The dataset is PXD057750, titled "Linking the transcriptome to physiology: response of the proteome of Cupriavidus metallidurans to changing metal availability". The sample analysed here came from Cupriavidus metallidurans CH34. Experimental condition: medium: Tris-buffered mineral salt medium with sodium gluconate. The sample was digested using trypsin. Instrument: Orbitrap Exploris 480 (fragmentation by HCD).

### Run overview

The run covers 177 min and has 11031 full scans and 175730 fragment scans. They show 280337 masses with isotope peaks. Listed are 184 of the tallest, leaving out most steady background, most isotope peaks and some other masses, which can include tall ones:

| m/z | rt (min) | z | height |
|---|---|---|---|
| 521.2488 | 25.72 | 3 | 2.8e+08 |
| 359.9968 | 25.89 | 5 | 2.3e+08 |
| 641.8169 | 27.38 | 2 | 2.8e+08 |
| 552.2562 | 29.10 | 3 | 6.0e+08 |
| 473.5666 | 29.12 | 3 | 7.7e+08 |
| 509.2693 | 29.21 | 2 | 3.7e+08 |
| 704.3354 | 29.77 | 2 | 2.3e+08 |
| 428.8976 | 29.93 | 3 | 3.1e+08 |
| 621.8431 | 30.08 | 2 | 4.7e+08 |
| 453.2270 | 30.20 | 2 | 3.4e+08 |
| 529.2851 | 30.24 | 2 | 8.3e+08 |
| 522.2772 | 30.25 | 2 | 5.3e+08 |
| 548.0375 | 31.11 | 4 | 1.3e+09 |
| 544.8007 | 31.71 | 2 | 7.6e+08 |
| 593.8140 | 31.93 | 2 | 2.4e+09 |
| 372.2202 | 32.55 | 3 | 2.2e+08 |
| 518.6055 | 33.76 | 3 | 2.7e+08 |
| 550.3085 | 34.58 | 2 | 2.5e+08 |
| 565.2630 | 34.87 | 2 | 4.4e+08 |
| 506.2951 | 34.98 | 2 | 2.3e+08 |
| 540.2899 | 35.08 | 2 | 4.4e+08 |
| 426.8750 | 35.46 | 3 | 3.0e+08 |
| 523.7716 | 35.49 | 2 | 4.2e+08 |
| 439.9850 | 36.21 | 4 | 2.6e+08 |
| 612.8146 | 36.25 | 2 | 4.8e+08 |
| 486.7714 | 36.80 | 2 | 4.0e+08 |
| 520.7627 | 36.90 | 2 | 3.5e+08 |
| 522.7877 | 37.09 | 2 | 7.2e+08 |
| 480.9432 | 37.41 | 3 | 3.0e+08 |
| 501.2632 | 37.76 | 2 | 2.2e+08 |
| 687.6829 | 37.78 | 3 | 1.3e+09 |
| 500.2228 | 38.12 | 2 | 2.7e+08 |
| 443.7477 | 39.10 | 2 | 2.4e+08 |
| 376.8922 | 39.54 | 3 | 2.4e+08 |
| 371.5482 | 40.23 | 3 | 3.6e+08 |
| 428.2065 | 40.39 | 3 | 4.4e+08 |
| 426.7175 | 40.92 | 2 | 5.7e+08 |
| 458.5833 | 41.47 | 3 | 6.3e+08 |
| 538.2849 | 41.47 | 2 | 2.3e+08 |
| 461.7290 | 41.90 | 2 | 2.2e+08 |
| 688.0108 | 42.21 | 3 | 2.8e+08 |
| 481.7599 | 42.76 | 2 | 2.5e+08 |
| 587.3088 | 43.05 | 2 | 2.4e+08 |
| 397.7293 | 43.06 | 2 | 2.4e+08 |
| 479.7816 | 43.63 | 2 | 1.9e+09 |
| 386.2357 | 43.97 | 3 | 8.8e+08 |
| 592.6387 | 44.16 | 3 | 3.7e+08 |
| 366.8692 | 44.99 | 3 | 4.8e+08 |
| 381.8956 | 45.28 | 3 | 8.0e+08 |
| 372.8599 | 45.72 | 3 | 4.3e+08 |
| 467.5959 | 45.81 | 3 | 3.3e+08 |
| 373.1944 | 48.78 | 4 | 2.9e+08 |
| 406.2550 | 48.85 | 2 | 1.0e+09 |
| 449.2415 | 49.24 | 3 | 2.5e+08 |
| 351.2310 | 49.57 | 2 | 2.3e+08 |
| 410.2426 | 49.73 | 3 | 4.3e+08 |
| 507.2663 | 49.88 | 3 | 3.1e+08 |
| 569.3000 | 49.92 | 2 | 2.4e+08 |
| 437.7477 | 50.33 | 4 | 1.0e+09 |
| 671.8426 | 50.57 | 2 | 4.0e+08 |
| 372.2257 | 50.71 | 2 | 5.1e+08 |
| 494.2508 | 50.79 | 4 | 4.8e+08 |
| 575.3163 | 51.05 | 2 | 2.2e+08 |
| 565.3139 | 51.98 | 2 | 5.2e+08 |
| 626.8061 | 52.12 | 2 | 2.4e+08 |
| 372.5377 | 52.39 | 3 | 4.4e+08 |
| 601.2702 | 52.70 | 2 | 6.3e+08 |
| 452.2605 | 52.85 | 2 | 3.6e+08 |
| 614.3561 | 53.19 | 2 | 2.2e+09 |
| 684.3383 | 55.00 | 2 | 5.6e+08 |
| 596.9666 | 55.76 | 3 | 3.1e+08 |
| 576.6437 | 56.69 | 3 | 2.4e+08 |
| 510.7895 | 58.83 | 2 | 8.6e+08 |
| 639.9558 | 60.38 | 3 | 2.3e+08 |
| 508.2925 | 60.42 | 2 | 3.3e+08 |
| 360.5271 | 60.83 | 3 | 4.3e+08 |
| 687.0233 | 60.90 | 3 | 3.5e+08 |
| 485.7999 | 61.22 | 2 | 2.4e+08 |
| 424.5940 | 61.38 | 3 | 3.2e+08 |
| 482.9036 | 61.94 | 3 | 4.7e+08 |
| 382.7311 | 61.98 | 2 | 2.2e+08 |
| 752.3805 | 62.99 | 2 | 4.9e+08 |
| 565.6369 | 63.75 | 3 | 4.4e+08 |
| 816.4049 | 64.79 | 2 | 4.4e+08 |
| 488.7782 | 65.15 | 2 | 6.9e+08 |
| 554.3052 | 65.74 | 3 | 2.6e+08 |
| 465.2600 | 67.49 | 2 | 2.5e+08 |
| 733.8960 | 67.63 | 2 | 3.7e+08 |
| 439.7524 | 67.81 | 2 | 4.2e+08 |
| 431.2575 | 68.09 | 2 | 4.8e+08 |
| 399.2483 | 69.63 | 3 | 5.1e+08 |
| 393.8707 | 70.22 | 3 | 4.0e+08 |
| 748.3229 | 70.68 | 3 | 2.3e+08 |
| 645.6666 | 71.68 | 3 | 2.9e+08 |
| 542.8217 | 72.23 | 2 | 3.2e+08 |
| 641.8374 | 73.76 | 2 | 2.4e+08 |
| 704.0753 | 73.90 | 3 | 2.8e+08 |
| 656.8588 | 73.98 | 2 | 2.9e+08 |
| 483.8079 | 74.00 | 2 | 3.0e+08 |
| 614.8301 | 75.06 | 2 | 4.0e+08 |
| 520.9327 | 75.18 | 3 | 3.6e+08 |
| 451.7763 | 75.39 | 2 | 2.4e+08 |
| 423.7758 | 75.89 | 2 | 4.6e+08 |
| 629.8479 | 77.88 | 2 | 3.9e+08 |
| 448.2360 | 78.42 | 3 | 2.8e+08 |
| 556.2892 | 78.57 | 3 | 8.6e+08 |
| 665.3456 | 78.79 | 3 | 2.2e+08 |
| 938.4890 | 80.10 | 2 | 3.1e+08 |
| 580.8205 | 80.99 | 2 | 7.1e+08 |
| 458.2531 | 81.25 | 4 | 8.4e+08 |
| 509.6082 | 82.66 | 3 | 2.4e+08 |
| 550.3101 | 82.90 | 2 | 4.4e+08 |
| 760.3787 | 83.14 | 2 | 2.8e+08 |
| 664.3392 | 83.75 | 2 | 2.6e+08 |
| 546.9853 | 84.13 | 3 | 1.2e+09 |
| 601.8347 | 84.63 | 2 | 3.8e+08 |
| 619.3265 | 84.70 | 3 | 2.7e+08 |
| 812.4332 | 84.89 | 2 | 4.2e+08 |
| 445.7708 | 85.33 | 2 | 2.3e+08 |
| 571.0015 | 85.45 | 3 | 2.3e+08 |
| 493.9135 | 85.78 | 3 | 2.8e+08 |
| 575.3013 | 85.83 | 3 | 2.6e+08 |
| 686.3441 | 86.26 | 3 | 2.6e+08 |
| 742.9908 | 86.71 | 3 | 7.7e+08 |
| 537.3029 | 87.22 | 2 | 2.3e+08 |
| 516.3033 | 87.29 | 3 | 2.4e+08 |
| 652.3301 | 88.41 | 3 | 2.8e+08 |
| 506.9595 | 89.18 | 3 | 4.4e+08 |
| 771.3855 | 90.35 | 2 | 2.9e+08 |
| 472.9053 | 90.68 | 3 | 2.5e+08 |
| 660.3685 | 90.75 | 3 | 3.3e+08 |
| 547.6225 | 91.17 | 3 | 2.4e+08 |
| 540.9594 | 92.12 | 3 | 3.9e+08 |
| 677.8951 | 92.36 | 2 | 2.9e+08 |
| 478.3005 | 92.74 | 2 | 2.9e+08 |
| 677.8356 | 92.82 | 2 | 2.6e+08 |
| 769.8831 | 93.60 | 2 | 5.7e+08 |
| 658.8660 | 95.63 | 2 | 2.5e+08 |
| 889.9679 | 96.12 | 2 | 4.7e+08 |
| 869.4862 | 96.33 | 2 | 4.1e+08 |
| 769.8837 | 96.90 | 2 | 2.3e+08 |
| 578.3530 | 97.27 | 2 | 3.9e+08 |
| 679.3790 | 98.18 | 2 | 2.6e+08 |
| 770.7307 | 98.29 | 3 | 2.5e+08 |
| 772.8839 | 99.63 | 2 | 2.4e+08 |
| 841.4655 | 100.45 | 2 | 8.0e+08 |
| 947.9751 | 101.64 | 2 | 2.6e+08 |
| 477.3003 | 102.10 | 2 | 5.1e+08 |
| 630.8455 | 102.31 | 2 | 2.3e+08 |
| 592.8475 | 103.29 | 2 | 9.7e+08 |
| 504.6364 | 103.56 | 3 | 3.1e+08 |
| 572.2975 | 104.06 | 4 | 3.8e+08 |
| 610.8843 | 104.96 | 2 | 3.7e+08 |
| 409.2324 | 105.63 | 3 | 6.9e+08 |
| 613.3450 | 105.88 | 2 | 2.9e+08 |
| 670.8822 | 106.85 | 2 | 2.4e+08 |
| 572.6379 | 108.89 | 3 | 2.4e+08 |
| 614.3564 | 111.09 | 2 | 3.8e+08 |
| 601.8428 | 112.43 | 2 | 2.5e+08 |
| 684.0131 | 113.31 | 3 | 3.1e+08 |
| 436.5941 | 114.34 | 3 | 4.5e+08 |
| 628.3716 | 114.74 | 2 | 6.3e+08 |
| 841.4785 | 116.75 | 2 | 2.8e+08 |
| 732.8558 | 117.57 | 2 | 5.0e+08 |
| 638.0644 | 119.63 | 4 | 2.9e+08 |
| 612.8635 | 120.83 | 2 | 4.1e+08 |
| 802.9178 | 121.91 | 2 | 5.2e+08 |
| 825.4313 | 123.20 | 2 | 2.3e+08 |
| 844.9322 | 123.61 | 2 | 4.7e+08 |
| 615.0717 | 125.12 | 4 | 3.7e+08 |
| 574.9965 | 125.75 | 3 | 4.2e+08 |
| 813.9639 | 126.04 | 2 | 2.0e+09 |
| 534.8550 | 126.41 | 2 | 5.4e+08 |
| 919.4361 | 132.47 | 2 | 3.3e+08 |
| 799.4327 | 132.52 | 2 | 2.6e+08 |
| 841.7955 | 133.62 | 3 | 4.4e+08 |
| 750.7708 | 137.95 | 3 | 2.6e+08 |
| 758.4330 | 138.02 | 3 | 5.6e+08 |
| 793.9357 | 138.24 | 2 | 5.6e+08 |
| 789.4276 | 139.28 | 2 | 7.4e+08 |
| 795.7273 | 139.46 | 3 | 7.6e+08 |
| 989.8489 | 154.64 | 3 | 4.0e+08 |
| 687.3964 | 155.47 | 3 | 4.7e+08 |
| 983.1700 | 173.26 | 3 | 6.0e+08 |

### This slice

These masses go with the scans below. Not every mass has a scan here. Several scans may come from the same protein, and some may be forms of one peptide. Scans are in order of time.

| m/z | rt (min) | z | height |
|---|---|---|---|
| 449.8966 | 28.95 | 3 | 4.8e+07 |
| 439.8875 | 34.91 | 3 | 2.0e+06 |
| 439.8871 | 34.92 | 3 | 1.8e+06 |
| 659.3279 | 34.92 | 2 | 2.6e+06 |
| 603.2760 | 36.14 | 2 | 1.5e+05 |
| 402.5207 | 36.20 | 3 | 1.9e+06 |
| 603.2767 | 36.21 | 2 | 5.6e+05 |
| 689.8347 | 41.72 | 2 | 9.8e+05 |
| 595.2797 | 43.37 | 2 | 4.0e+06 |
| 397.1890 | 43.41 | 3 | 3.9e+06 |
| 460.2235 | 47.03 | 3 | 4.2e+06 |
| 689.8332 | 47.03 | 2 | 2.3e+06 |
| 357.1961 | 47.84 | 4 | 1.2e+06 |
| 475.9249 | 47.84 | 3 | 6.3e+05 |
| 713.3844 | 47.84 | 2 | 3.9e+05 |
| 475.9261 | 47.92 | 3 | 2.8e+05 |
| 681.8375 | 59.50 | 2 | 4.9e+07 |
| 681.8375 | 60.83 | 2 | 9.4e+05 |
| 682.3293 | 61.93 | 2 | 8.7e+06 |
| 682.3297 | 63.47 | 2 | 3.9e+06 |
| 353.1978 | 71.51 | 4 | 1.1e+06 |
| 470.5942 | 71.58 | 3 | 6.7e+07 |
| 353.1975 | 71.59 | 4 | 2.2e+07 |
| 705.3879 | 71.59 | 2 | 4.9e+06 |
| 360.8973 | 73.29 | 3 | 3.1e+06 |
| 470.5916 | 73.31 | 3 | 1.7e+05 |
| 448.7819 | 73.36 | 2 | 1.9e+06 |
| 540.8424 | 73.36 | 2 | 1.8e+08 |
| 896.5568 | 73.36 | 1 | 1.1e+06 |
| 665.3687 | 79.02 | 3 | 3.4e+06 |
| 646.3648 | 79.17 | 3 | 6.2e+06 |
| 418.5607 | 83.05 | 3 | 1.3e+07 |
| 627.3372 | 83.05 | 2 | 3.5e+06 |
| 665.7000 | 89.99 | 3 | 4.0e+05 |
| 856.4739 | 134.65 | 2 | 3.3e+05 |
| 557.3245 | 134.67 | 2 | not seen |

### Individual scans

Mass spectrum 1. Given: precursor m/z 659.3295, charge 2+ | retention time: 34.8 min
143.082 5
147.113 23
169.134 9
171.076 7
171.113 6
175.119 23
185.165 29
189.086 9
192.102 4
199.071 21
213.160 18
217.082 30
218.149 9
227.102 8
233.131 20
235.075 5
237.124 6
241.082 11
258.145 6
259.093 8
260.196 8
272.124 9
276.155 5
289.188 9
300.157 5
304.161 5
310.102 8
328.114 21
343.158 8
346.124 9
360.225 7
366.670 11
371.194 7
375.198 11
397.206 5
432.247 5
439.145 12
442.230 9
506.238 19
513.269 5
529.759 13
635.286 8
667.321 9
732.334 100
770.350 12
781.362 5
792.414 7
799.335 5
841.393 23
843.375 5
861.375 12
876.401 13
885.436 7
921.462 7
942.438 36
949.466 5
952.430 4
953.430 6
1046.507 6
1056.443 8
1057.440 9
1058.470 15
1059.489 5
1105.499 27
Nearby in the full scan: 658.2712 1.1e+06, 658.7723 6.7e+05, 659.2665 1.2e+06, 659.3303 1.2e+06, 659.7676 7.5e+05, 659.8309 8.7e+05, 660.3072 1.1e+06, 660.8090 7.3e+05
Peptide call: KMHEMC(cam)VAALK
Confidence: 0.90
Protein: 4-hydroxy-tetrahydrodipicolinate synthase (dapA, Q1LPH2)
Peak identities: {"147.113": "y1", "1058.470": "b9", "529.759": "y9(2+)", "260.196": "y2", "921.462": "y8", "792.414": "y7", "397.206": "b3"}

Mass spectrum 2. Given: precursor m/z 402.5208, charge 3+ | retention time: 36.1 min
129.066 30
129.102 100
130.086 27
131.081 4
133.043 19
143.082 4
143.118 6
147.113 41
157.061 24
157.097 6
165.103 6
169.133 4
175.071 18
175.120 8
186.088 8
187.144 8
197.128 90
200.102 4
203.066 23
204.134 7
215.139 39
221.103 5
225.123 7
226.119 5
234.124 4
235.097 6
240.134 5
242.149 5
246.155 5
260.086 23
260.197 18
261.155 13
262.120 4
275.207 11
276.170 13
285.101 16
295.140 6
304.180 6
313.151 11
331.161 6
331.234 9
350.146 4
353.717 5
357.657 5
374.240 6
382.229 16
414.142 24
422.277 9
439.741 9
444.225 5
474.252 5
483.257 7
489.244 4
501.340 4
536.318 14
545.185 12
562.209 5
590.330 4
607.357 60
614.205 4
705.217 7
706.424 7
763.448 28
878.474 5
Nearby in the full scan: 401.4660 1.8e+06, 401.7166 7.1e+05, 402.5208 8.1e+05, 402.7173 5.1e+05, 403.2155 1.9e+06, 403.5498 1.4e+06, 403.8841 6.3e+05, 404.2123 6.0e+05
Compared with scan 1, the neutral mass is about 112.10 Da lighter. Recurring here: that scan's y1 and y2. Moved by the same mass: that scan's b3 to 285.101 (b2 here).
Peptide call: M(ox)HEMC(cam)VAALK
Confidence: 0.99
Protein: 4-hydroxy-tetrahydrodipicolinate synthase (dapA, Q1LPH2)
Peak identities: {"129.102": "y1-H2O", "147.113": "y1", "130.086": "y1-NH3", "414.142": "b3", "133.043": "imm(C(cam))", "260.197": "y2", "285.101": "b2", "545.185": "b4", "331.234": "y3", "705.217": "b5", "221.103": "b2-CH4SO", "501.340": "y5", "350.146": "b3-CH4SO"}

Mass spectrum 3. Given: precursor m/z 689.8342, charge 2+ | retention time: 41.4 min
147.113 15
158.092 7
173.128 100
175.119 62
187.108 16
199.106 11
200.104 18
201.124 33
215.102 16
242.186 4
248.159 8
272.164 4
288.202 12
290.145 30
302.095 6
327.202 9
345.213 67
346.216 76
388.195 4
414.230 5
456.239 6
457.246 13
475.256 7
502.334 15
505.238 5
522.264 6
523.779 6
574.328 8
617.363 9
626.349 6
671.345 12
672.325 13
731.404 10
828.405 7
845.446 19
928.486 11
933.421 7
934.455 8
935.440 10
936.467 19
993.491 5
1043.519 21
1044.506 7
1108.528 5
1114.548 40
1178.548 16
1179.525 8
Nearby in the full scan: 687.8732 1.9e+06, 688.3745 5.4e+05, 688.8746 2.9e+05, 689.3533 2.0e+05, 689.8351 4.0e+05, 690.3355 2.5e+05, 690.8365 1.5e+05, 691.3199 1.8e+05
Peptide call: TVADM(ox)NNDTILR
Confidence: 0.99
Protein: 4-hydroxy-tetrahydrodipicolinate synthase (dapA, Q1LPH2)
Peak identities: {"173.128": "a2", "175.119": "y1", "1114.548": "y10-CH4SO", "201.124": "b2", "845.446": "y7", "1178.548": "y10", "502.334": "y4", "288.202": "y2", "928.486": "y8-CH4SO", "731.404": "y6", "617.363": "y5", "158.092": "y1-NH3", "272.164": "b3"}

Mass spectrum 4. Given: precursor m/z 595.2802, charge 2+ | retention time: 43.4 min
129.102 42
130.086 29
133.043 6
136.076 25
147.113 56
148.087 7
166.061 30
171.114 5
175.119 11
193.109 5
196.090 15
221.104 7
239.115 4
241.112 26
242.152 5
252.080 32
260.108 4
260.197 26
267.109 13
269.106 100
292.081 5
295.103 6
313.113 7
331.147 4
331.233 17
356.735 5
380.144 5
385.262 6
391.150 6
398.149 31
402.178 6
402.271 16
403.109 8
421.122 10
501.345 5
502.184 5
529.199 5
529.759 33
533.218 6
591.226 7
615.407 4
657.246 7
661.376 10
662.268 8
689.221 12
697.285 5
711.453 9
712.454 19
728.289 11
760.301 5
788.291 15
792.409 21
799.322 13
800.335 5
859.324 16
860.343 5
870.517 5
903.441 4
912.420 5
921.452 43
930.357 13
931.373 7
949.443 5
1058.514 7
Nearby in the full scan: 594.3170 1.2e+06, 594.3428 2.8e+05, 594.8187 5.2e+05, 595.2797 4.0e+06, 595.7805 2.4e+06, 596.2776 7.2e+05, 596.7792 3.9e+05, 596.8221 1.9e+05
Against scan 2, this peptide measures about 15.99 Da lighter. The peaks in common include that scan's y1, y2 and y3. Moved by the same mass: that scan's b2 to 269.106, b3 to 398.149, b5 to 689.221.
Peptide call: MHEMC(cam)VAALK
Confidence: 0.99
Protein: 4-hydroxy-tetrahydrodipicolinate synthase (dapA, Q1LPH2)
Peak identities: {"269.106": "b2", "147.113": "y1", "921.452": "y8", "129.102": "y1-H2O", "529.759": "y9(2+)", "398.149": "b3", "130.086": "y1-NH3", "241.112": "a2", "260.197": "y2", "792.409": "y7", "331.233": "y3", "402.271": "y4", "859.324": "b7", "788.291": "b6", "930.357": "b8", "267.109": "internal-HE", "689.221": "b5", "421.122": "internal-EMC(cam)", "661.376": "y6", "403.109": "internal-EMC(cam)-H2O", "1058.514": "y9", "402.178": "internal-C(cam)VAA", "133.043": "imm(C(cam))", "242.152": "internal-VAA", "171.114": "internal-VA", "260.108": "internal-C(cam)V", "239.115": "internal-HE-CO", "903.441": "y8-H2O"}

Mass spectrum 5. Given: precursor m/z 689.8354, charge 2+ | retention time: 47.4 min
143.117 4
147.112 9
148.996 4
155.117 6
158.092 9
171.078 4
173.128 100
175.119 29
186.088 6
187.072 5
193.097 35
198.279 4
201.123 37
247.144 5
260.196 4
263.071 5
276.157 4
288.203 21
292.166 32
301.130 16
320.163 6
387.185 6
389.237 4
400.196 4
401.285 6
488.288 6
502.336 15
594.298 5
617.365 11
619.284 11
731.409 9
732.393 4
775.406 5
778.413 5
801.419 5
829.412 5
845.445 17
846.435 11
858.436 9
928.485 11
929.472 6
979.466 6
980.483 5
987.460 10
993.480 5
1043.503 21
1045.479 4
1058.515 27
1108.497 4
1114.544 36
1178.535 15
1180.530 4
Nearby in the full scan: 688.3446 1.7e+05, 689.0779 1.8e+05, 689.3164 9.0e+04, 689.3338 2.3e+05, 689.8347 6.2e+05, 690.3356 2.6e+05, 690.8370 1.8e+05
The same precursor as scan 3, but 6 min later. Shared peaks include scan 3's b2, y1, y2, y4, y5, y6, y7 and y10.
Peptide call: TVADM(ox)NNDTILR
Confidence: 0.99
Protein: 4-hydroxy-tetrahydrodipicolinate synthase (dapA, Q1LPH2)
Peak identities: {"173.128": "a2", "201.123": "b2", "1114.544": "y10-CH4SO", "175.119": "y1", "288.203": "y2", "845.445": "y7", "502.336": "y4", "1178.535": "y10", "617.365": "y5", "928.485": "y8-CH4SO", "158.092": "y1-NH3", "731.409": "y6", "401.285": "y3", "387.185": "b4", "263.071": "internal-DM(ox)", "187.072": "internal-AD"}

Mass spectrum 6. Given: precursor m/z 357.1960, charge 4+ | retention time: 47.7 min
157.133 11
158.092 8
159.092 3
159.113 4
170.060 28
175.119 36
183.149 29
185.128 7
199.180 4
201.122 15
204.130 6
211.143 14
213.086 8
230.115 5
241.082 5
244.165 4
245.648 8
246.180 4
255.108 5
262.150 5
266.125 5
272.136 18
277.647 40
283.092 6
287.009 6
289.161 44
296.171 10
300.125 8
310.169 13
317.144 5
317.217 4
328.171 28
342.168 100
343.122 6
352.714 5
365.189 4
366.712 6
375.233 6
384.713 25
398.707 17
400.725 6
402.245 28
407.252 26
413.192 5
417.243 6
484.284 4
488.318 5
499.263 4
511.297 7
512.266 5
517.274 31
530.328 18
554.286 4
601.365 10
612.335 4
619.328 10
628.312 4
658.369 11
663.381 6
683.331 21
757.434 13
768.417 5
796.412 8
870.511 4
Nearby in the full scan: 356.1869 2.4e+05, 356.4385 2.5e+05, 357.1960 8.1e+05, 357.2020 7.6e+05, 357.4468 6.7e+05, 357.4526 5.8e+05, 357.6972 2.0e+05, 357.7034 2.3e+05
Peptide call: RLHM(ox)ELIDLNR
Confidence: 0.99
Protein: 4-hydroxy-tetrahydrodipicolinate synthase (dapA, Q1LPH2)
Peak identities: {"342.168": "b5(2+)", "289.161": "y2", "277.647": "b4(2+)", "175.119": "y1", "517.274": "y4", "402.245": "y3", "407.252": "b3", "683.331": "b5", "272.136": "y2-NH3", "398.707": "b6(2+)", "619.328": "b5-CH4SO", "796.412": "b6", "158.092": "y1-NH3", "204.130": "b3(2+)", "768.417": "a6", "554.286": "b4", "499.263": "y4-H2O"}

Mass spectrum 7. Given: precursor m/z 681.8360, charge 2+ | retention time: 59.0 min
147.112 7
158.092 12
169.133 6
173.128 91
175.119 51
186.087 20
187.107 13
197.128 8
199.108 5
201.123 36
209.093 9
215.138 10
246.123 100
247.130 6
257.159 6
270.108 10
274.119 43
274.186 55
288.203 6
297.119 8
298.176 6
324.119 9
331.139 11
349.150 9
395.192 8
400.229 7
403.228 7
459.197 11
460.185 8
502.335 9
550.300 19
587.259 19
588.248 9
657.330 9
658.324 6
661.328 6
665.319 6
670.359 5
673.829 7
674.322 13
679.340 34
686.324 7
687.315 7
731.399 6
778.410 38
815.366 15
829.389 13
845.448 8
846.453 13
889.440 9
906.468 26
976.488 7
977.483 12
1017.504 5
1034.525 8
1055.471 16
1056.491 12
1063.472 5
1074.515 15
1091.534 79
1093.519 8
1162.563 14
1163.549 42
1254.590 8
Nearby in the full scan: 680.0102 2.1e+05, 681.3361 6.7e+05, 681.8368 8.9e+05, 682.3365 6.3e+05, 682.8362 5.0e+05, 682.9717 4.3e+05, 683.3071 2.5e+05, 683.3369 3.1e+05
Relative to scan 3, the neutral mass is about 16.00 Da lighter. Shared peaks include that scan's b2, y1, y2, y4, y6 and y7. Shifted by that mass: that scan's y10 to 1162.563.
Peptide call: TVADMNNDTILR
Confidence: 0.99
Protein: 4-hydroxy-tetrahydrodipicolinate synthase (dapA, Q1LPH2)
Peak identities: {"173.128": "a2", "175.119": "y1", "201.123": "b2", "1162.563": "y10", "158.092": "y1-NH3", "502.335": "y4", "845.448": "y7", "976.488": "y8", "288.203": "y2", "731.399": "y6"}

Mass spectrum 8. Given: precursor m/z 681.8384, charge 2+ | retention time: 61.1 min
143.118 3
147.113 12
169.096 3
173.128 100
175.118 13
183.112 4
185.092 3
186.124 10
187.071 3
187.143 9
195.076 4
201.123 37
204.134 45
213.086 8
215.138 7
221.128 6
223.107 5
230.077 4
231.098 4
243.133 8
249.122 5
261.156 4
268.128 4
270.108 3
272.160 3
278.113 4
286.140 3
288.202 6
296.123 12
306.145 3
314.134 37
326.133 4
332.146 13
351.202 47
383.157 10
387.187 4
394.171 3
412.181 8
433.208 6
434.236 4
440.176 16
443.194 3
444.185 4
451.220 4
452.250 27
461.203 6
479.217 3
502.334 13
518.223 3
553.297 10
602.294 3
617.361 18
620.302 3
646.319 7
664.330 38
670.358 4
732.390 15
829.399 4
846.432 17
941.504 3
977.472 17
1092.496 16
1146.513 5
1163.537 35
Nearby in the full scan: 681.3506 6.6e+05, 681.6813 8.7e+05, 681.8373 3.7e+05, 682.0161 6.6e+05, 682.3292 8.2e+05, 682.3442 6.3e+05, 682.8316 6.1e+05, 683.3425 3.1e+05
Same precursor as scan 7, but 2 min later. The peaks in common include that scan's b2, y1, y2 and y4.
Peptide call: TVADMNNDTILR
Confidence: 0.99
Protein: 4-hydroxy-tetrahydrodipicolinate synthase (dapA, Q1LPH2)
Peak identities: {"173.128": "a2", "201.123": "b2", "617.361": "y5", "175.118": "y1", "502.334": "y4", "288.202": "y2", "387.187": "b4", "183.112": "b2-H2O", "518.223": "b5", "286.140": "internal-VAD", "272.160": "b3"}

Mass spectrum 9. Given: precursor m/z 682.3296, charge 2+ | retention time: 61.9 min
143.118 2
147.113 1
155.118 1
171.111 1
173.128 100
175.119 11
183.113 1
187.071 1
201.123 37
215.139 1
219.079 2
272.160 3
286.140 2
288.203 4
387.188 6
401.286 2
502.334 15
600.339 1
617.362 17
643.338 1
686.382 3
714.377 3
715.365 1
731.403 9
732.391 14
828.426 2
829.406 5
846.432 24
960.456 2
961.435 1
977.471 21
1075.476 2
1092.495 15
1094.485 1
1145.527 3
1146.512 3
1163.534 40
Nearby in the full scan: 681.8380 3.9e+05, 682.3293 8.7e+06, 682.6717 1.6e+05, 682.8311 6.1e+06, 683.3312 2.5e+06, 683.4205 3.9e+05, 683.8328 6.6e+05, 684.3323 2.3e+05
Relative to scan 8, the neutral mass is about 0.98 Da heavier. The peaks in common include that scan's b2, b3, b4, y1, y2, y4 and y5.
Peptide call: TVADMNN(deam)DTILR
Confidence: 0.65
Other contenders: TVADMN(deam)NDTILR (0.35)
Localization is not certain.
Protein: 4-hydroxy-tetrahydrodipicolinate synthase (dapA, Q1LPH2)
Peak identities for the leading candidate: {"173.128": "a2", "1163.534": "y10", "201.123": "b2", "846.432": "y7", "977.471": "y8", "617.362": "y5", "502.334": "y4", "1092.495": "y9", "732.391": "y6", "175.119": "y1", "387.188": "b4", "829.406": "y7-NH3", "288.203": "y2", "1146.512": "y10-NH3", "272.160": "b3", "714.377": "y6-H2O", "1145.527": "y10-H2O", "286.140": "internal-VAD", "401.286": "y3", "1075.476": "y9-NH3", "143.118": "internal-VA-CO", "828.426": "y7-H2O", "215.139": "internal-TI", "183.113": "b2-H2O", "187.071": "internal-AD", "600.339": "y5-NH3", "715.365": "y6-NH3", "171.111": "internal-VA"}

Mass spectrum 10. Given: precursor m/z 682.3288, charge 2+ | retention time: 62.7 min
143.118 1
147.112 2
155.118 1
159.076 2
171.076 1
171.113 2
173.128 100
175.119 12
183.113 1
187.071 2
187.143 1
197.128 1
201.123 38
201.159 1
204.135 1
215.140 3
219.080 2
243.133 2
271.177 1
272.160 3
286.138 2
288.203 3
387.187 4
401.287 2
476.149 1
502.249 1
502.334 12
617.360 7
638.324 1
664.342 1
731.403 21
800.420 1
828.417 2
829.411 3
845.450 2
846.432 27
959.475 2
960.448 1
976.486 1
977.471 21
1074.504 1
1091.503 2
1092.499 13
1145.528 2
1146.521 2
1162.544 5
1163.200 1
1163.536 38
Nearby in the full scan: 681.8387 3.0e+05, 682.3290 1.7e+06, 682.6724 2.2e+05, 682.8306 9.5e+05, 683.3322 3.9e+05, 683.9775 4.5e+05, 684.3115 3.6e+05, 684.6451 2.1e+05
Against scan 8, this peptide measures about 0.98 Da heavier. Shared peaks include scan 8's b2, b3, b4, y1, y2, y4 and y5.
Peptide call: TVADMN(deam)NDTILR
Confidence: 0.98
Protein: 4-hydroxy-tetrahydrodipicolinate synthase (dapA, Q1LPH2)
Peak identities: {"173.128": "a2", "201.123": "b2", "1163.536": "y10", "846.432": "y7", "731.403": "y6", "977.471": "y8", "1092.499": "y9", "502.334": "y4", "175.119": "y1", "617.360": "y5", "387.187": "b4", "272.160": "b3", "215.140": "internal-TI", "829.411": "y7-NH3", "288.203": "y2", "828.417": "y7-H2O", "401.287": "y3", "187.071": "internal-AD", "171.113": "internal-VA", "1145.528": "y10-H2O", "159.076": "internal-AD-CO", "286.138": "internal-VAD", "187.143": "internal-TI-CO", "143.118": "internal-VA-CO", "960.448": "y8-NH3", "271.177": "y2-NH3", "183.113": "b2-H2O", "197.128": "internal-TI-H2O"}

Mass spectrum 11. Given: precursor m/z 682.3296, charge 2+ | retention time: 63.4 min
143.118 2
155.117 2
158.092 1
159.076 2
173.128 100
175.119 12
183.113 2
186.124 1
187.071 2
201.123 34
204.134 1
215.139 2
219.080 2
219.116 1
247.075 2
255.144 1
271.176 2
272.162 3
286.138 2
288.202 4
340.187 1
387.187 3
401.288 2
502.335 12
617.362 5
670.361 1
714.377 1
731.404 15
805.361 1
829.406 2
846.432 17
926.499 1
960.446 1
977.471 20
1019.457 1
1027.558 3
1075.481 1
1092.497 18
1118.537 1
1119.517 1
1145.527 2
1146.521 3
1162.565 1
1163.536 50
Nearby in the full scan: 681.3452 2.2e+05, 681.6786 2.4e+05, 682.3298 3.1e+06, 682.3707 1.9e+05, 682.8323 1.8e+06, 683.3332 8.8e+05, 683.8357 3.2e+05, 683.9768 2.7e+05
Same precursor as scan 10. The peaks in common include that scan's y3, y4, y5, y6, y7, y8, y9 and y10.
Peptide call: TVADMN(deam)NDTILR
Confidence: 0.98
Protein: 4-hydroxy-tetrahydrodipicolinate synthase (dapA, Q1LPH2)
Peak identities: {"173.128": "a2", "1163.536": "y10", "201.123": "b2", "977.471": "y8", "1092.497": "y9", "846.432": "y7", "731.404": "y6", "175.119": "y1", "502.335": "y4", "617.362": "y5", "288.202": "y2", "387.187": "b4", "272.162": "b3", "1146.521": "y10-H2O isotope", "829.406": "y7-NH3", "187.071": "internal-AD", "219.080": "internal-DM-CO", "401.288": "y3", "215.139": "internal-TI", "1145.527": "y10-H2O", "271.176": "y2-NH3", "286.138": "internal-VAD", "183.113": "b2-H2O", "247.075": "internal-DM", "159.076": "internal-AD-CO", "158.092": "y1-NH3", "1075.481": "y9-NH3", "714.377": "y6-NH3", "960.446": "y8-NH3"}

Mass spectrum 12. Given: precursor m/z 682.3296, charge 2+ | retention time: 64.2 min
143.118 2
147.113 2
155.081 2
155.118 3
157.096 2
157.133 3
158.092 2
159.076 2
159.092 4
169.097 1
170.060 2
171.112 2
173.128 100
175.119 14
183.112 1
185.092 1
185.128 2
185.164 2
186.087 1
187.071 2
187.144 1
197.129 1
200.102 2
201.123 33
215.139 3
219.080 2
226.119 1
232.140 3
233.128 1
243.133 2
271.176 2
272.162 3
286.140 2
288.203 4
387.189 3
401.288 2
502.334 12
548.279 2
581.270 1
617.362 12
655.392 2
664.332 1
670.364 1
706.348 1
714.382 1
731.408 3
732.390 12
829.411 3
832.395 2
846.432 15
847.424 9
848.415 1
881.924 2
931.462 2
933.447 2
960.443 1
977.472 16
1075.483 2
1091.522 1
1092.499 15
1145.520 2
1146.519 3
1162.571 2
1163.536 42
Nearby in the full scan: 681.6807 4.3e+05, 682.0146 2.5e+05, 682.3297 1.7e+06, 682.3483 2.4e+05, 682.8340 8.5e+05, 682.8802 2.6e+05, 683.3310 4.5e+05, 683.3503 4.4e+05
The same precursor as scan 11. A modification may sit on another residue here, which would move the fragments between the two sites. The peaks in common include scan 11's y2, y3, y4, y5, y7, y8, y9 and y10.
Peptide call: TVADMNN(deam)DTILR
Confidence: 0.80
Other contenders: TVADMN(deam)NDTILR (0.15)
Localization is not certain.
Protein: 4-hydroxy-tetrahydrodipicolinate synthase (dapA, Q1LPH2)
Peak identities for the leading candidate: {"173.128": "a2", "1163.536": "y10", "201.123": "b2", "977.472": "y8", "1092.499": "y9", "846.432": "y7", "175.119": "y1", "502.334": "y4", "732.390": "y6", "617.362": "y5", "288.203": "y2", "1146.519": "y10-NH3", "215.139": "internal-TI", "387.189": "b4", "272.162": "b3", "829.411": "y7-NH3", "143.118": "internal-VA-CO", "1145.520": "y10-H2O", "187.071": "internal-AD", "158.092": "y1-NH3", "271.176": "y2-NH3", "401.288": "y3", "286.140": "internal-VAD", "159.076": "internal-AD-CO", "171.112": "internal-VA", "714.382": "y6-H2O", "960.443": "y8-NH3", "197.129": "internal-TI-H2O", "183.112": "b2-H2O", "187.144": "internal-TI-CO"}

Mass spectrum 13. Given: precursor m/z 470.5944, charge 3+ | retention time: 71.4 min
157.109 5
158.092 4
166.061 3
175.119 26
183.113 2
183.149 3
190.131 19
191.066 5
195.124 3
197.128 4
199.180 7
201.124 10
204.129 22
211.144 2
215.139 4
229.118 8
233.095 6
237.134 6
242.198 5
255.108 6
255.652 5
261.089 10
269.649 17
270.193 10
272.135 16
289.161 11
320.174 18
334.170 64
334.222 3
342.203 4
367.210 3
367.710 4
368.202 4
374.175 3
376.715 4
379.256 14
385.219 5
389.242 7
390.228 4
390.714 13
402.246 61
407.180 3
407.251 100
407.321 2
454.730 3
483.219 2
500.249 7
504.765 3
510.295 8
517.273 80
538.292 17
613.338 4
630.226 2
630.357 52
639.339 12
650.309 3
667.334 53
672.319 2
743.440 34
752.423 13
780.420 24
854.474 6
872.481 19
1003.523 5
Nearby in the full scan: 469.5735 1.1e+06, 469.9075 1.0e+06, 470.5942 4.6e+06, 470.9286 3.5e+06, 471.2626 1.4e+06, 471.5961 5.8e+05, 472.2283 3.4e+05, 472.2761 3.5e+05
Against scan 6, the neutral mass is about 15.99 Da lighter. The peaks in common include scan 6's b3, b3(2+), y1, y2, y3 and y4. Moved by the same mass, divided by the ion's charge: that scan's b4 to 538.292, b4(2+) to 269.649, b5 to 667.334, b5(2+) to 334.170, b6 to 780.420.
Peptide call: RLHMELIDLNR
Confidence: 0.99
Protein: 4-hydroxy-tetrahydrodipicolinate synthase (dapA, Q1LPH2)
Peak identities: {"407.251": "b3", "517.273": "y4", "334.170": "b5(2+)", "402.246": "y3", "667.334": "b5", "630.357": "y5", "743.440": "y6", "175.119": "y1", "780.420": "b6", "204.129": "b3(2+)", "872.481": "y7", "269.649": "b4(2+)", "538.292": "b4", "272.135": "y2-NH3", "379.256": "a3", "390.714": "b6(2+)", "752.423": "a6", "639.339": "a5", "289.161": "y2", "270.193": "b2", "201.124": "internal-ID-CO", "261.089": "internal-ME", "510.295": "a4", "229.118": "internal-ID", "500.249": "y4-NH3", "389.242": "b3-H2O", "854.474": "y7-H2O", "233.095": "internal-ME-CO", "157.109": "y1-H2O", "385.219": "y3-NH3", "1003.523": "y8", "242.198": "a2", "342.203": "internal-LID", "390.228": "b3-NH3", "158.092": "y1-NH3", "504.765": "b8(2+)", "195.124": "b3-H2O(2+)", "374.175": "internal-MEL", "650.309": "b5-NH3"}

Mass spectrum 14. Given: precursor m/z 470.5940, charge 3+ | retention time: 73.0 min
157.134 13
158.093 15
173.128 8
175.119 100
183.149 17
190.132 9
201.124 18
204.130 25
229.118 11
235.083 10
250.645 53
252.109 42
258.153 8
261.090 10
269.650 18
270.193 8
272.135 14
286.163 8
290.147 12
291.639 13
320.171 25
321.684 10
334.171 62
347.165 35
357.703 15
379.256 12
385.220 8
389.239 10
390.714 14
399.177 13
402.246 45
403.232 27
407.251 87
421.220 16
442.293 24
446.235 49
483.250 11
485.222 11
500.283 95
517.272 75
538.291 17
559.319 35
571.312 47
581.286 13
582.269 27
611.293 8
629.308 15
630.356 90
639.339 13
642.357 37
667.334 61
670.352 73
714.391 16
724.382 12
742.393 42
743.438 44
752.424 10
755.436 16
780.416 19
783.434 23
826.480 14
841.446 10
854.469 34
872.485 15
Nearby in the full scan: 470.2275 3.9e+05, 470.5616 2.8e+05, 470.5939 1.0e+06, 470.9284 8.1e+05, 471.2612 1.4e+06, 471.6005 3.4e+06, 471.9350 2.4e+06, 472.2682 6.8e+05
The same precursor as scan 13, but 2 min later. The peaks in common include that scan's b6, b6(2+), y1, y3, y4, y5, y6 and y7.
Peptide call: RLHMELIDLNR
Confidence: 0.99
Protein: 4-hydroxy-tetrahydrodipicolinate synthase (dapA, Q1LPH2)
Peak identities: {"175.119": "y1", "630.356": "y5", "407.251": "b3", "517.272": "y4", "334.171": "b5(2+)", "667.334": "b5", "402.246": "y3", "743.438": "y6", "854.469": "y7-H2O", "204.130": "b3(2+)", "780.416": "b6", "201.124": "internal-ID-CO", "269.650": "b4(2+)", "538.291": "b4", "872.485": "y7", "158.093": "y1-NH3", "272.135": "y2-NH3", "390.714": "b6(2+)", "639.339": "a5", "379.256": "a3", "229.118": "internal-ID", "261.090": "internal-ME", "389.239": "b3-H2O", "752.424": "a6", "270.193": "b2", "385.220": "y3-NH3"}

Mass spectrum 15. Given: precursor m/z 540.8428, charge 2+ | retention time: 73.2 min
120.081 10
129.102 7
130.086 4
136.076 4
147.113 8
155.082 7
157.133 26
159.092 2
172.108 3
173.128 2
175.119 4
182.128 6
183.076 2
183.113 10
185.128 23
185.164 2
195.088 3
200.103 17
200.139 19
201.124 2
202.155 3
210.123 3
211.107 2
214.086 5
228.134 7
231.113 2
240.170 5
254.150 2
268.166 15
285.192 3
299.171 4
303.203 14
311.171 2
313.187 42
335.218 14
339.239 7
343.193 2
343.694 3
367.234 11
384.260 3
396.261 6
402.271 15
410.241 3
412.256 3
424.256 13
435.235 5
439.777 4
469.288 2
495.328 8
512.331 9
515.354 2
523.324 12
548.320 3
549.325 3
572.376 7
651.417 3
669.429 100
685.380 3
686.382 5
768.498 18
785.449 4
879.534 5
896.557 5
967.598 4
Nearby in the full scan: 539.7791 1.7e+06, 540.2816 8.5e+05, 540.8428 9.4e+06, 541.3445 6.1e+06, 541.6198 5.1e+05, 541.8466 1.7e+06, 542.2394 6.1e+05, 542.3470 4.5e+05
Peptide call: LAQVPGIVGVK
Confidence: 0.99
Protein: 4-hydroxy-tetrahydrodipicolinate synthase (dapA, Q1LPH2)
Peak identities: {"669.429": "y7", "313.187": "b3", "157.133": "a2", "185.128": "b2", "200.139": "internal-QV-CO", "768.498": "y8", "200.103": "internal-AQ", "402.271": "y4", "268.166": "internal-PGI", "335.218": "y7(2+)", "303.203": "y3", "424.256": "internal-PGIVG", "523.324": "internal-PGIVGV", "367.234": "internal-VPGI", "147.113": "y1", "155.082": "internal-PG", "228.134": "internal-QV", "129.102": "y1-H2O", "572.376": "y6", "879.534": "y9-NH3", "896.557": "y9", "967.598": "y10", "299.171": "internal-AQV", "130.086": "y1-NH3", "285.192": "a3", "384.260": "y4-H2O", "412.256": "b4", "548.320": "b6-H2O", "172.108": "internal-AQ-CO", "254.150": "internal-VPG", "515.354": "y5"}

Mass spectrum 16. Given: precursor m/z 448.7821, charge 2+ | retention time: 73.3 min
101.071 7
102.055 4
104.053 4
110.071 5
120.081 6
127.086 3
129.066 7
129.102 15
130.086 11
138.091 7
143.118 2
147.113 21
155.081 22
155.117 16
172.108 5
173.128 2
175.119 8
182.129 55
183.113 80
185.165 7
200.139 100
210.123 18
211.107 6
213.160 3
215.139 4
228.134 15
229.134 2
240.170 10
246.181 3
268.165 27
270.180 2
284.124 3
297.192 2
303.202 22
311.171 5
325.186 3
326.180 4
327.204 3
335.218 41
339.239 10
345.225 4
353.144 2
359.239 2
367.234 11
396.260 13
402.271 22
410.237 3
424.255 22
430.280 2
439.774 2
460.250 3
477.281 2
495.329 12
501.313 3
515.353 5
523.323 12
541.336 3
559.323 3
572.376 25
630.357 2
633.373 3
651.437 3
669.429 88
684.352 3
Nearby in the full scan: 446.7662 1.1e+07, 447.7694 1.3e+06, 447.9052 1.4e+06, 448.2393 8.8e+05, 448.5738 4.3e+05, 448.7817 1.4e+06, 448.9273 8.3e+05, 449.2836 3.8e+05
Relative to scan 15, the neutral mass is about 184.12 Da lighter. The two peak together, so the shorter may have broken off the longer in the ion source. The peaks in common include scan 15's y1, y3, y4, y5, y6, y7 and y7(2+). Moved by the same mass: that scan's b4 to 228.134 (b2 here).
Peptide call: QVPGIVGVK
Confidence: 0.99
Protein: 4-hydroxy-tetrahydrodipicolinate synthase (dapA, Q1LPH2)
Peak identities: {"200.139": "a2", "669.429": "y7", "335.218": "y7(2+)", "268.165": "internal-PGI", "572.376": "y6", "424.255": "internal-PGIVG", "155.081": "internal-PG", "303.202": "y3", "402.271": "y4", "147.113": "y1", "210.123": "b2-H2O", "129.102": "y1-H2O", "228.134": "b2", "523.323": "internal-PGIVGV", "367.234": "internal-VPGI", "130.086": "y1-NH3", "101.071": "a1", "185.165": "internal-IV-CO", "211.107": "b2-NH3", "515.353": "y5", "127.086": "internal-PG-CO", "327.204": "internal-GIVG", "246.181": "y2", "213.160": "internal-IV", "325.186": "b3", "633.373": "b7-H2O", "270.180": "internal-GIV", "439.774": "parent-H2O(2+)", "477.281": "b5-H2O", "297.192": "a3"}

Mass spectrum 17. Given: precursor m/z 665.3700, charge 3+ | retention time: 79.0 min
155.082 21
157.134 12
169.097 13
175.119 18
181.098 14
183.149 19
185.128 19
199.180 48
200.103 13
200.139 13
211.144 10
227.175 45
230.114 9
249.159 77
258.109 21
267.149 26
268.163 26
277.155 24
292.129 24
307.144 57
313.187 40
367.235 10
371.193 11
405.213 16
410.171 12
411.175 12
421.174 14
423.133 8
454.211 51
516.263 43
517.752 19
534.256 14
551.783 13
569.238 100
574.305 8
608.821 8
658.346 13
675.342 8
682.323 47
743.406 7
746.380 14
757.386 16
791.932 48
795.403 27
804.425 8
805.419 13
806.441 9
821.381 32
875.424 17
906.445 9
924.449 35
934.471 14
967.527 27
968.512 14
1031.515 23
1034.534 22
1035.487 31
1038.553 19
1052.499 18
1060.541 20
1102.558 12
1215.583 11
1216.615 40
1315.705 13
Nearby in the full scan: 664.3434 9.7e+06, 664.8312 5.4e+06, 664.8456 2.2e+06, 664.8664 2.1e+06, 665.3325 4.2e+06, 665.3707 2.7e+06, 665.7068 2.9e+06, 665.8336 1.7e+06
Against scan 15, the neutral mass is about 913.42 Da heavier. Recurring here: scan 15's b2 and b3. Shifted by that mass, divided by the ion's charge: that scan's y1 to 1060.541 (y9 here), y4 to 1315.705 (y12 here), y7(2+) to 791.932 (y15(2+) here).
Peptide call: LAQVPGIVGVK(cam)EATGNIDR
Confidence: 0.90
Protein: 4-hydroxy-tetrahydrodipicolinate synthase (dapA, Q1LPH2)
Peak identities: {"791.932": "y15(2+)", "313.187": "b3", "1060.541": "y9", "185.128": "b2", "175.119": "y1", "875.424": "y8", "746.380": "y7", "1315.705": "y12", "658.346": "y12(2+)", "157.134": "a2", "675.342": "y6", "608.821": "y11(2+)", "743.406": "y14(2+)"}

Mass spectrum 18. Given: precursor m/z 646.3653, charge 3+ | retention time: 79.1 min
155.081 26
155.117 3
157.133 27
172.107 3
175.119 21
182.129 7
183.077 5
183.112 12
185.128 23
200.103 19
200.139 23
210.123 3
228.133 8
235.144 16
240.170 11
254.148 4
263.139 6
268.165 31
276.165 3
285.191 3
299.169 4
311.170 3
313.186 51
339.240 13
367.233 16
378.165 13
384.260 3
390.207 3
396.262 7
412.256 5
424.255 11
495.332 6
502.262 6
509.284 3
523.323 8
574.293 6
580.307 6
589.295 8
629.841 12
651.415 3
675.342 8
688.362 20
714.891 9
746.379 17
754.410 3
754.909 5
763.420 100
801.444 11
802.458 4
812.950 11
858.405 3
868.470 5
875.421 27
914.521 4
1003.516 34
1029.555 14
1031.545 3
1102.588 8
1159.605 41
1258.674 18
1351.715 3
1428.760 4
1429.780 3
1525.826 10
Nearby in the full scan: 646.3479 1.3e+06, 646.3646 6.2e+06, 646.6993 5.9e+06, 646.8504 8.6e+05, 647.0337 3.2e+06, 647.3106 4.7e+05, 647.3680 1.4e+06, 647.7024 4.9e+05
Compared with scan 17, the neutral mass is about 57.01 Da lighter. The peaks in common include scan 17's b2, b3, y1, y6, y7 and y8. Moved by the same mass, divided by the ion's charge: that scan's y9 to 1003.516, y11(2+) to 580.307, y12 to 1258.674, y12(2+) to 629.841, y14(2+) to 714.891.
Peptide call: LAQVPGIVGVKEATGNIDR
Confidence: 0.99
Protein: 4-hydroxy-tetrahydrodipicolinate synthase (dapA, Q1LPH2)
Peak identities: {"763.420": "y15(2+)", "313.186": "b3", "1159.605": "y11", "1003.516": "y9", "268.165": "internal-PGI", "875.421": "y8", "157.133": "a2", "155.081": "internal-PG", "200.139": "internal-QV-CO", "185.128": "b2", "175.119": "y1", "200.103": "internal-AQ", "1258.674": "y12", "746.379": "y7", "367.233": "internal-VPGI", "629.841": "y12(2+)", "812.950": "y16(2+)", "424.255": "internal-PGIVG", "1525.826": "y15", "714.891": "y14(2+)", "1102.588": "y10", "675.342": "y6", "228.133": "internal-QV", "523.323": "b11-NH3(2+)", "502.262": "y9(2+)", "580.307": "y11(2+)", "574.293": "y5", "754.909": "y15-NH3(2+)", "412.256": "b4", "868.470": "y17-NH3(2+)", "254.148": "internal-VPG", "299.169": "internal-AQV", "285.191": "a3", "754.410": "y15-H2O(2+)", "384.260": "a4", "172.107": "internal-AQ-CO"}
Likely co-fragmented peptide: YVDLIVSPETR (2+, m/z 646.35): b2 263.139, y2 276.165, b3 378.165, y5 589.295, y6 688.362, y7 801.444, y9 1029.555

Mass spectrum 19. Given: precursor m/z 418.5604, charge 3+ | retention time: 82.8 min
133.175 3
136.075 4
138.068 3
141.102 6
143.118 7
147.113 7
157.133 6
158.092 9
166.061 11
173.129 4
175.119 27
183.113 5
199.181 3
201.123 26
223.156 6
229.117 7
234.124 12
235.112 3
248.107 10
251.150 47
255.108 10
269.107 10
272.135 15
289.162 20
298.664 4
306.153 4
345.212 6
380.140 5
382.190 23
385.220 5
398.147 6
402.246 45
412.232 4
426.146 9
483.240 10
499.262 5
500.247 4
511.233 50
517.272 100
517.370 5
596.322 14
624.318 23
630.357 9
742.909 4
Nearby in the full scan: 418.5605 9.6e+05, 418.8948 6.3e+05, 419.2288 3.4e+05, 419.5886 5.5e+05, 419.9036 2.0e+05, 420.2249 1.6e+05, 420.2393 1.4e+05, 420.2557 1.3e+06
Relative to scan 14, the neutral mass is about 156.10 Da lighter. Shared peaks include scan 14's y1, y3, y4 and y5. Moved by the same mass: scan 14's b3 to 251.150 (b2 here), b4 to 382.190 (b3 here), b5 to 511.233 (b4 here), b6 to 624.318 (b5 here).
Peptide call: LHMELIDLNR
Confidence: 0.99
Protein: 4-hydroxy-tetrahydrodipicolinate synthase (dapA, Q1LPH2)
Peak identities: {"517.272": "y4", "511.233": "b4", "251.150": "b2", "402.246": "y3", "175.119": "y1", "201.123": "internal-ID-CO", "624.318": "b5", "382.190": "b3", "289.162": "y2", "272.135": "y2-NH3", "596.322": "a5", "483.240": "a4", "269.107": "internal-HM", "158.092": "y1-NH3", "630.357": "y5", "229.117": "internal-ID", "223.156": "a2", "398.147": "internal-HME", "385.220": "y3-NH3", "499.262": "y4-H2O", "380.140": "internal-HME-H2O", "500.247": "y4-NH3"}

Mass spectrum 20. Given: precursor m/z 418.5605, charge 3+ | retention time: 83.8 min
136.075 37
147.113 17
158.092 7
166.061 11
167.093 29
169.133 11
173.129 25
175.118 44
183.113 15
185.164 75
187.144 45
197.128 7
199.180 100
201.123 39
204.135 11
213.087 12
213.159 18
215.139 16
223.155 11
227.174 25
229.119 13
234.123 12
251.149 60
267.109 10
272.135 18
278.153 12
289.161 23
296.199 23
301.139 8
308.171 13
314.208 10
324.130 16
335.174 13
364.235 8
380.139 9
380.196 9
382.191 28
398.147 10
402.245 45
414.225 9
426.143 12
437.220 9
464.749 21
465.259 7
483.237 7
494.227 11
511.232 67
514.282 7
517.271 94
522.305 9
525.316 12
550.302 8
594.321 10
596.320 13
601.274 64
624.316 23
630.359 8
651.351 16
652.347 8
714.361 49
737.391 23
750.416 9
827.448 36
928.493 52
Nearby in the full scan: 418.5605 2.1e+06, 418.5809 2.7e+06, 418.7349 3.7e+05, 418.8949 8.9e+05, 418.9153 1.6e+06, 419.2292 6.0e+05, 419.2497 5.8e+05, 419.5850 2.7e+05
Same precursor as scan 19. Shared peaks include scan 19's b3, b4, b5, y1, y2, y3, y4 and y5.
Peptide call: LHMELIDLNR
Confidence: 0.99
Protein: 4-hydroxy-tetrahydrodipicolinate synthase (dapA, Q1LPH2)
Peak identities: {"517.271": "y4", "511.232": "b4", "251.149": "b2", "402.245": "y3", "175.118": "y1", "382.191": "b3", "624.316": "b5", "289.161": "y2", "272.135": "y2-NH3", "596.320": "a5", "223.155": "a2", "398.147": "internal-HME", "380.139": "internal-HME-H2O", "630.359": "y5", "158.092": "y1-NH3", "483.237": "a4"}

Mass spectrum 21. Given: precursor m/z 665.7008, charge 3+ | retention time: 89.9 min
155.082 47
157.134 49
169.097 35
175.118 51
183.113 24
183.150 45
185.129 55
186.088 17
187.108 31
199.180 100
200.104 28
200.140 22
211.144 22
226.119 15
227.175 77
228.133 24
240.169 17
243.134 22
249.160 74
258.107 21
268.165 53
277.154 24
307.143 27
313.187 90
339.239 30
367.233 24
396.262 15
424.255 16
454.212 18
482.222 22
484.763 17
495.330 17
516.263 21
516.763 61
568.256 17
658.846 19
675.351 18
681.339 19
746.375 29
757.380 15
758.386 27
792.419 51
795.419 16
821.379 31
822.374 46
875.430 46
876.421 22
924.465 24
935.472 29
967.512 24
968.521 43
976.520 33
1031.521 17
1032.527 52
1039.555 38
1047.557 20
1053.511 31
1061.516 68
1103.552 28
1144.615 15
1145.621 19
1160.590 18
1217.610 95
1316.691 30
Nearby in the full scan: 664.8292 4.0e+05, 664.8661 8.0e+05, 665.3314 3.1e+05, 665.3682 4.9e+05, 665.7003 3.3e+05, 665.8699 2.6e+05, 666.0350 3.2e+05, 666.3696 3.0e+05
Compared with scan 17, this peptide measures about 0.99 Da heavier. Recurring here: scan 17's b2, b3, y1, y6, y7 and y8. Shifted by that mass, divided by the ion's charge: that scan's y9 to 1061.516, y12 to 1316.691, y12(2+) to 658.846, y15(2+) to 792.419.
Peptide call: LAQVPGIVGVK(cm)EATGNIDR
Confidence: 0.75
Other contenders: something else (0.25)
Protein: 4-hydroxy-tetrahydrodipicolinate synthase (dapA, Q1LPH2), if the peptide is right
Peak identities: {"1217.610": "y11", "313.187": "b3", "1061.516": "y9", "185.129": "b2", "268.165": "internal-PGI", "792.419": "y15(2+)", "175.118": "y1", "157.134": "a2", "875.430": "y8", "1316.691": "y12", "746.375": "y7", "367.233": "internal-VPGI", "658.846": "y12(2+)", "1160.590": "y10", "675.351": "y6", "424.255": "internal-PGIVG"}

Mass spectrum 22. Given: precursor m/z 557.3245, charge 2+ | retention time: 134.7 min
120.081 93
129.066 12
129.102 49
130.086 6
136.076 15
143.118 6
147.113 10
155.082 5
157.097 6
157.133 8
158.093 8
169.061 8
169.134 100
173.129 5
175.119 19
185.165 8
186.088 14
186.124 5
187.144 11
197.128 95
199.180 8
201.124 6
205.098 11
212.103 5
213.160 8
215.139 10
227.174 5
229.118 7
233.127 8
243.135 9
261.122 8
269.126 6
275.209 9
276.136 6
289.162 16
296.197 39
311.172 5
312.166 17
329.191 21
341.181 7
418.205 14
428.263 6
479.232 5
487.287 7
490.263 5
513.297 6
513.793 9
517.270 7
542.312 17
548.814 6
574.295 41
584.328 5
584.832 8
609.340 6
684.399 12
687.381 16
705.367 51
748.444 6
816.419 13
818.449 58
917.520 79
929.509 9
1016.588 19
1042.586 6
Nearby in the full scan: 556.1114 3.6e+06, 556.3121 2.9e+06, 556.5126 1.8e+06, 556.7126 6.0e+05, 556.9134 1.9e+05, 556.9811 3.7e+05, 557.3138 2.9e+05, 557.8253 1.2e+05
Peptide call: PVVLYNVPGR
Confidence: 0.99
Protein: 4-hydroxy-tetrahydrodipicolinate synthase (dapA, Q1LPH2)
Peak identities: {"169.134": "a2", "197.128": "b2", "917.520": "y8", "818.449": "y7", "705.367": "y6", "296.197": "b3", "329.191": "y3", "175.119": "y1", "1016.588": "y9", "312.166": "y3-NH3", "136.076": "imm(Y)", "213.160": "internal-VL", "185.165": "internal-VL-CO", "158.093": "y1-NH3", "428.263": "y4", "548.814": "parent-NH3(2+)", "490.263": "internal-VLYN", "311.172": "internal-NVP", "155.082": "internal-PG"}

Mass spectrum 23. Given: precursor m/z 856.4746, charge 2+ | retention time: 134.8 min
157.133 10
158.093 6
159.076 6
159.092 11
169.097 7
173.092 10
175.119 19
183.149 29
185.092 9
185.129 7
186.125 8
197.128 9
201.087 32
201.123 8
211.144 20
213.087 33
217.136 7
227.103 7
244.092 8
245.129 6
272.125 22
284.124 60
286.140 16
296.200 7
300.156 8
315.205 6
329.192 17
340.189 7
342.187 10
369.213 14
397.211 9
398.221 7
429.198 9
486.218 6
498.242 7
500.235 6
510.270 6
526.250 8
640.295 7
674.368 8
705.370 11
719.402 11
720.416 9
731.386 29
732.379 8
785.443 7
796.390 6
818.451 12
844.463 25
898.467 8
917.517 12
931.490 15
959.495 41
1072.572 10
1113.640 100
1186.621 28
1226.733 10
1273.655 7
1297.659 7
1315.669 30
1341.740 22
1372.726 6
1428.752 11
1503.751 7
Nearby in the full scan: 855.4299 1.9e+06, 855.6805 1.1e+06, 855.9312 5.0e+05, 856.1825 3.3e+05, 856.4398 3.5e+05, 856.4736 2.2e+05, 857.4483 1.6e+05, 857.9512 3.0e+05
Against scan 22, the neutral mass is about 598.30 Da heavier. Shared peaks include scan 22's y1, y3, y6, y7 and y8.
Peptide call: AEAVDLPVVLYNVPGR
Confidence: 0.99
Protein: 4-hydroxy-tetrahydrodipicolinate synthase (dapA, Q1LPH2)
Peak identities: {"1113.640": "y10", "201.087": "b2", "272.125": "b3", "1341.740": "y12", "175.119": "y1", "329.192": "y3", "286.140": "internal-AVD", "818.451": "y7", "917.517": "y8", "705.370": "y6", "1226.733": "y11", "173.092": "a2", "300.156": "internal-EAV", "486.218": "b5", "158.093": "y1-NH3"}

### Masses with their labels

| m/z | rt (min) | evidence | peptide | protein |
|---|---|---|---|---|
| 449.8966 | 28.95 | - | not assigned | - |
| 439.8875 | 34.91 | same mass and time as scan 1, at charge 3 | KMHEMC(cam)VAALK | dapA |
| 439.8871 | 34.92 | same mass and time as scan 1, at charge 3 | KMHEMC(cam)VAALK | dapA |
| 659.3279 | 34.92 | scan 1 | KMHEMC(cam)VAALK | dapA |
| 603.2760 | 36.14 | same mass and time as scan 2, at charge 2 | M(ox)HEMC(cam)VAALK | dapA |
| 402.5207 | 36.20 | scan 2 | M(ox)HEMC(cam)VAALK | dapA |
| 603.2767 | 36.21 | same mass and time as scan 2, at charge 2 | M(ox)HEMC(cam)VAALK | dapA |
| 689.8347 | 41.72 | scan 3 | TVADM(ox)NNDTILR | dapA |
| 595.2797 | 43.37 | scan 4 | MHEMC(cam)VAALK | dapA |
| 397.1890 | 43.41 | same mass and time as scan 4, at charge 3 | MHEMC(cam)VAALK | dapA |
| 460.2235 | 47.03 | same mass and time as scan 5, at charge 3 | TVADM(ox)NNDTILR | dapA |
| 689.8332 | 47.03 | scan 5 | TVADM(ox)NNDTILR | dapA |
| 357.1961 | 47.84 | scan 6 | RLHM(ox)ELIDLNR | dapA |
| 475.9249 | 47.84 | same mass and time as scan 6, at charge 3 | RLHM(ox)ELIDLNR | dapA |
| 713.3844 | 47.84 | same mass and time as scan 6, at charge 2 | RLHM(ox)ELIDLNR | dapA |
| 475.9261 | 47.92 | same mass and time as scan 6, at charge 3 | RLHM(ox)ELIDLNR | dapA |
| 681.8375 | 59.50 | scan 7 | TVADMNNDTILR | dapA |
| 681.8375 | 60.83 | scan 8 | TVADMNNDTILR | dapA |
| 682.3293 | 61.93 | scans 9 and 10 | TVADMN(deam)NDTILR | dapA |
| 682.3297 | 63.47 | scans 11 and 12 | TVADMN(deam)NDTILR | dapA |
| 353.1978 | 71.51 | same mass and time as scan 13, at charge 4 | RLHMELIDLNR | dapA |
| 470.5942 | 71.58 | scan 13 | RLHMELIDLNR | dapA |
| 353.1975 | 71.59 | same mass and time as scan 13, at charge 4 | RLHMELIDLNR | dapA |
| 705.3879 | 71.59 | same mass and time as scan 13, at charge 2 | RLHMELIDLNR | dapA |
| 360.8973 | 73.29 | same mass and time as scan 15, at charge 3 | LAQVPGIVGVK | dapA |
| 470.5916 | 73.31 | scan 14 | RLHMELIDLNR | dapA |
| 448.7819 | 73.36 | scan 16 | QVPGIVGVK | dapA |
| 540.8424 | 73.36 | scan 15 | LAQVPGIVGVK | dapA |
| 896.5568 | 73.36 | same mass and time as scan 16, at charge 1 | QVPGIVGVK | dapA |
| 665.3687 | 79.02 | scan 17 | LAQVPGIVGVK(cam)EATGNIDR | dapA |
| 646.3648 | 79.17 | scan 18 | LAQVPGIVGVKEATGNIDR | dapA |
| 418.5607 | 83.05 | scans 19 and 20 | LHMELIDLNR | dapA |
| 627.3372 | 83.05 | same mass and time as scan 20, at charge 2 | LHMELIDLNR | dapA |
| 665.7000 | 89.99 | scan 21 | LAQVPGIVGVK(cm)EATGNIDR (uncertain) | dapA, if the peptide is right |
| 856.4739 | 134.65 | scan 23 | AEAVDLPVVLYNVPGR | dapA |
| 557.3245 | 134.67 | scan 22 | PVVLYNVPGR | dapA |

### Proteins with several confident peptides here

- Scans 1, 2, 3, 4, 5, 6, 7, 8, 9, 10, 11, 12, 13, 14, 15, 16, 17, 18, 19, 20, 22 and 23: 10 peptides of 4-hydroxy-tetrahydrodipicolinate synthase (dapA, Q1LPH2). These scans cover residues 125-171, 215-225 and 233-243 of its 294 residues. Scan 21 may belong here too.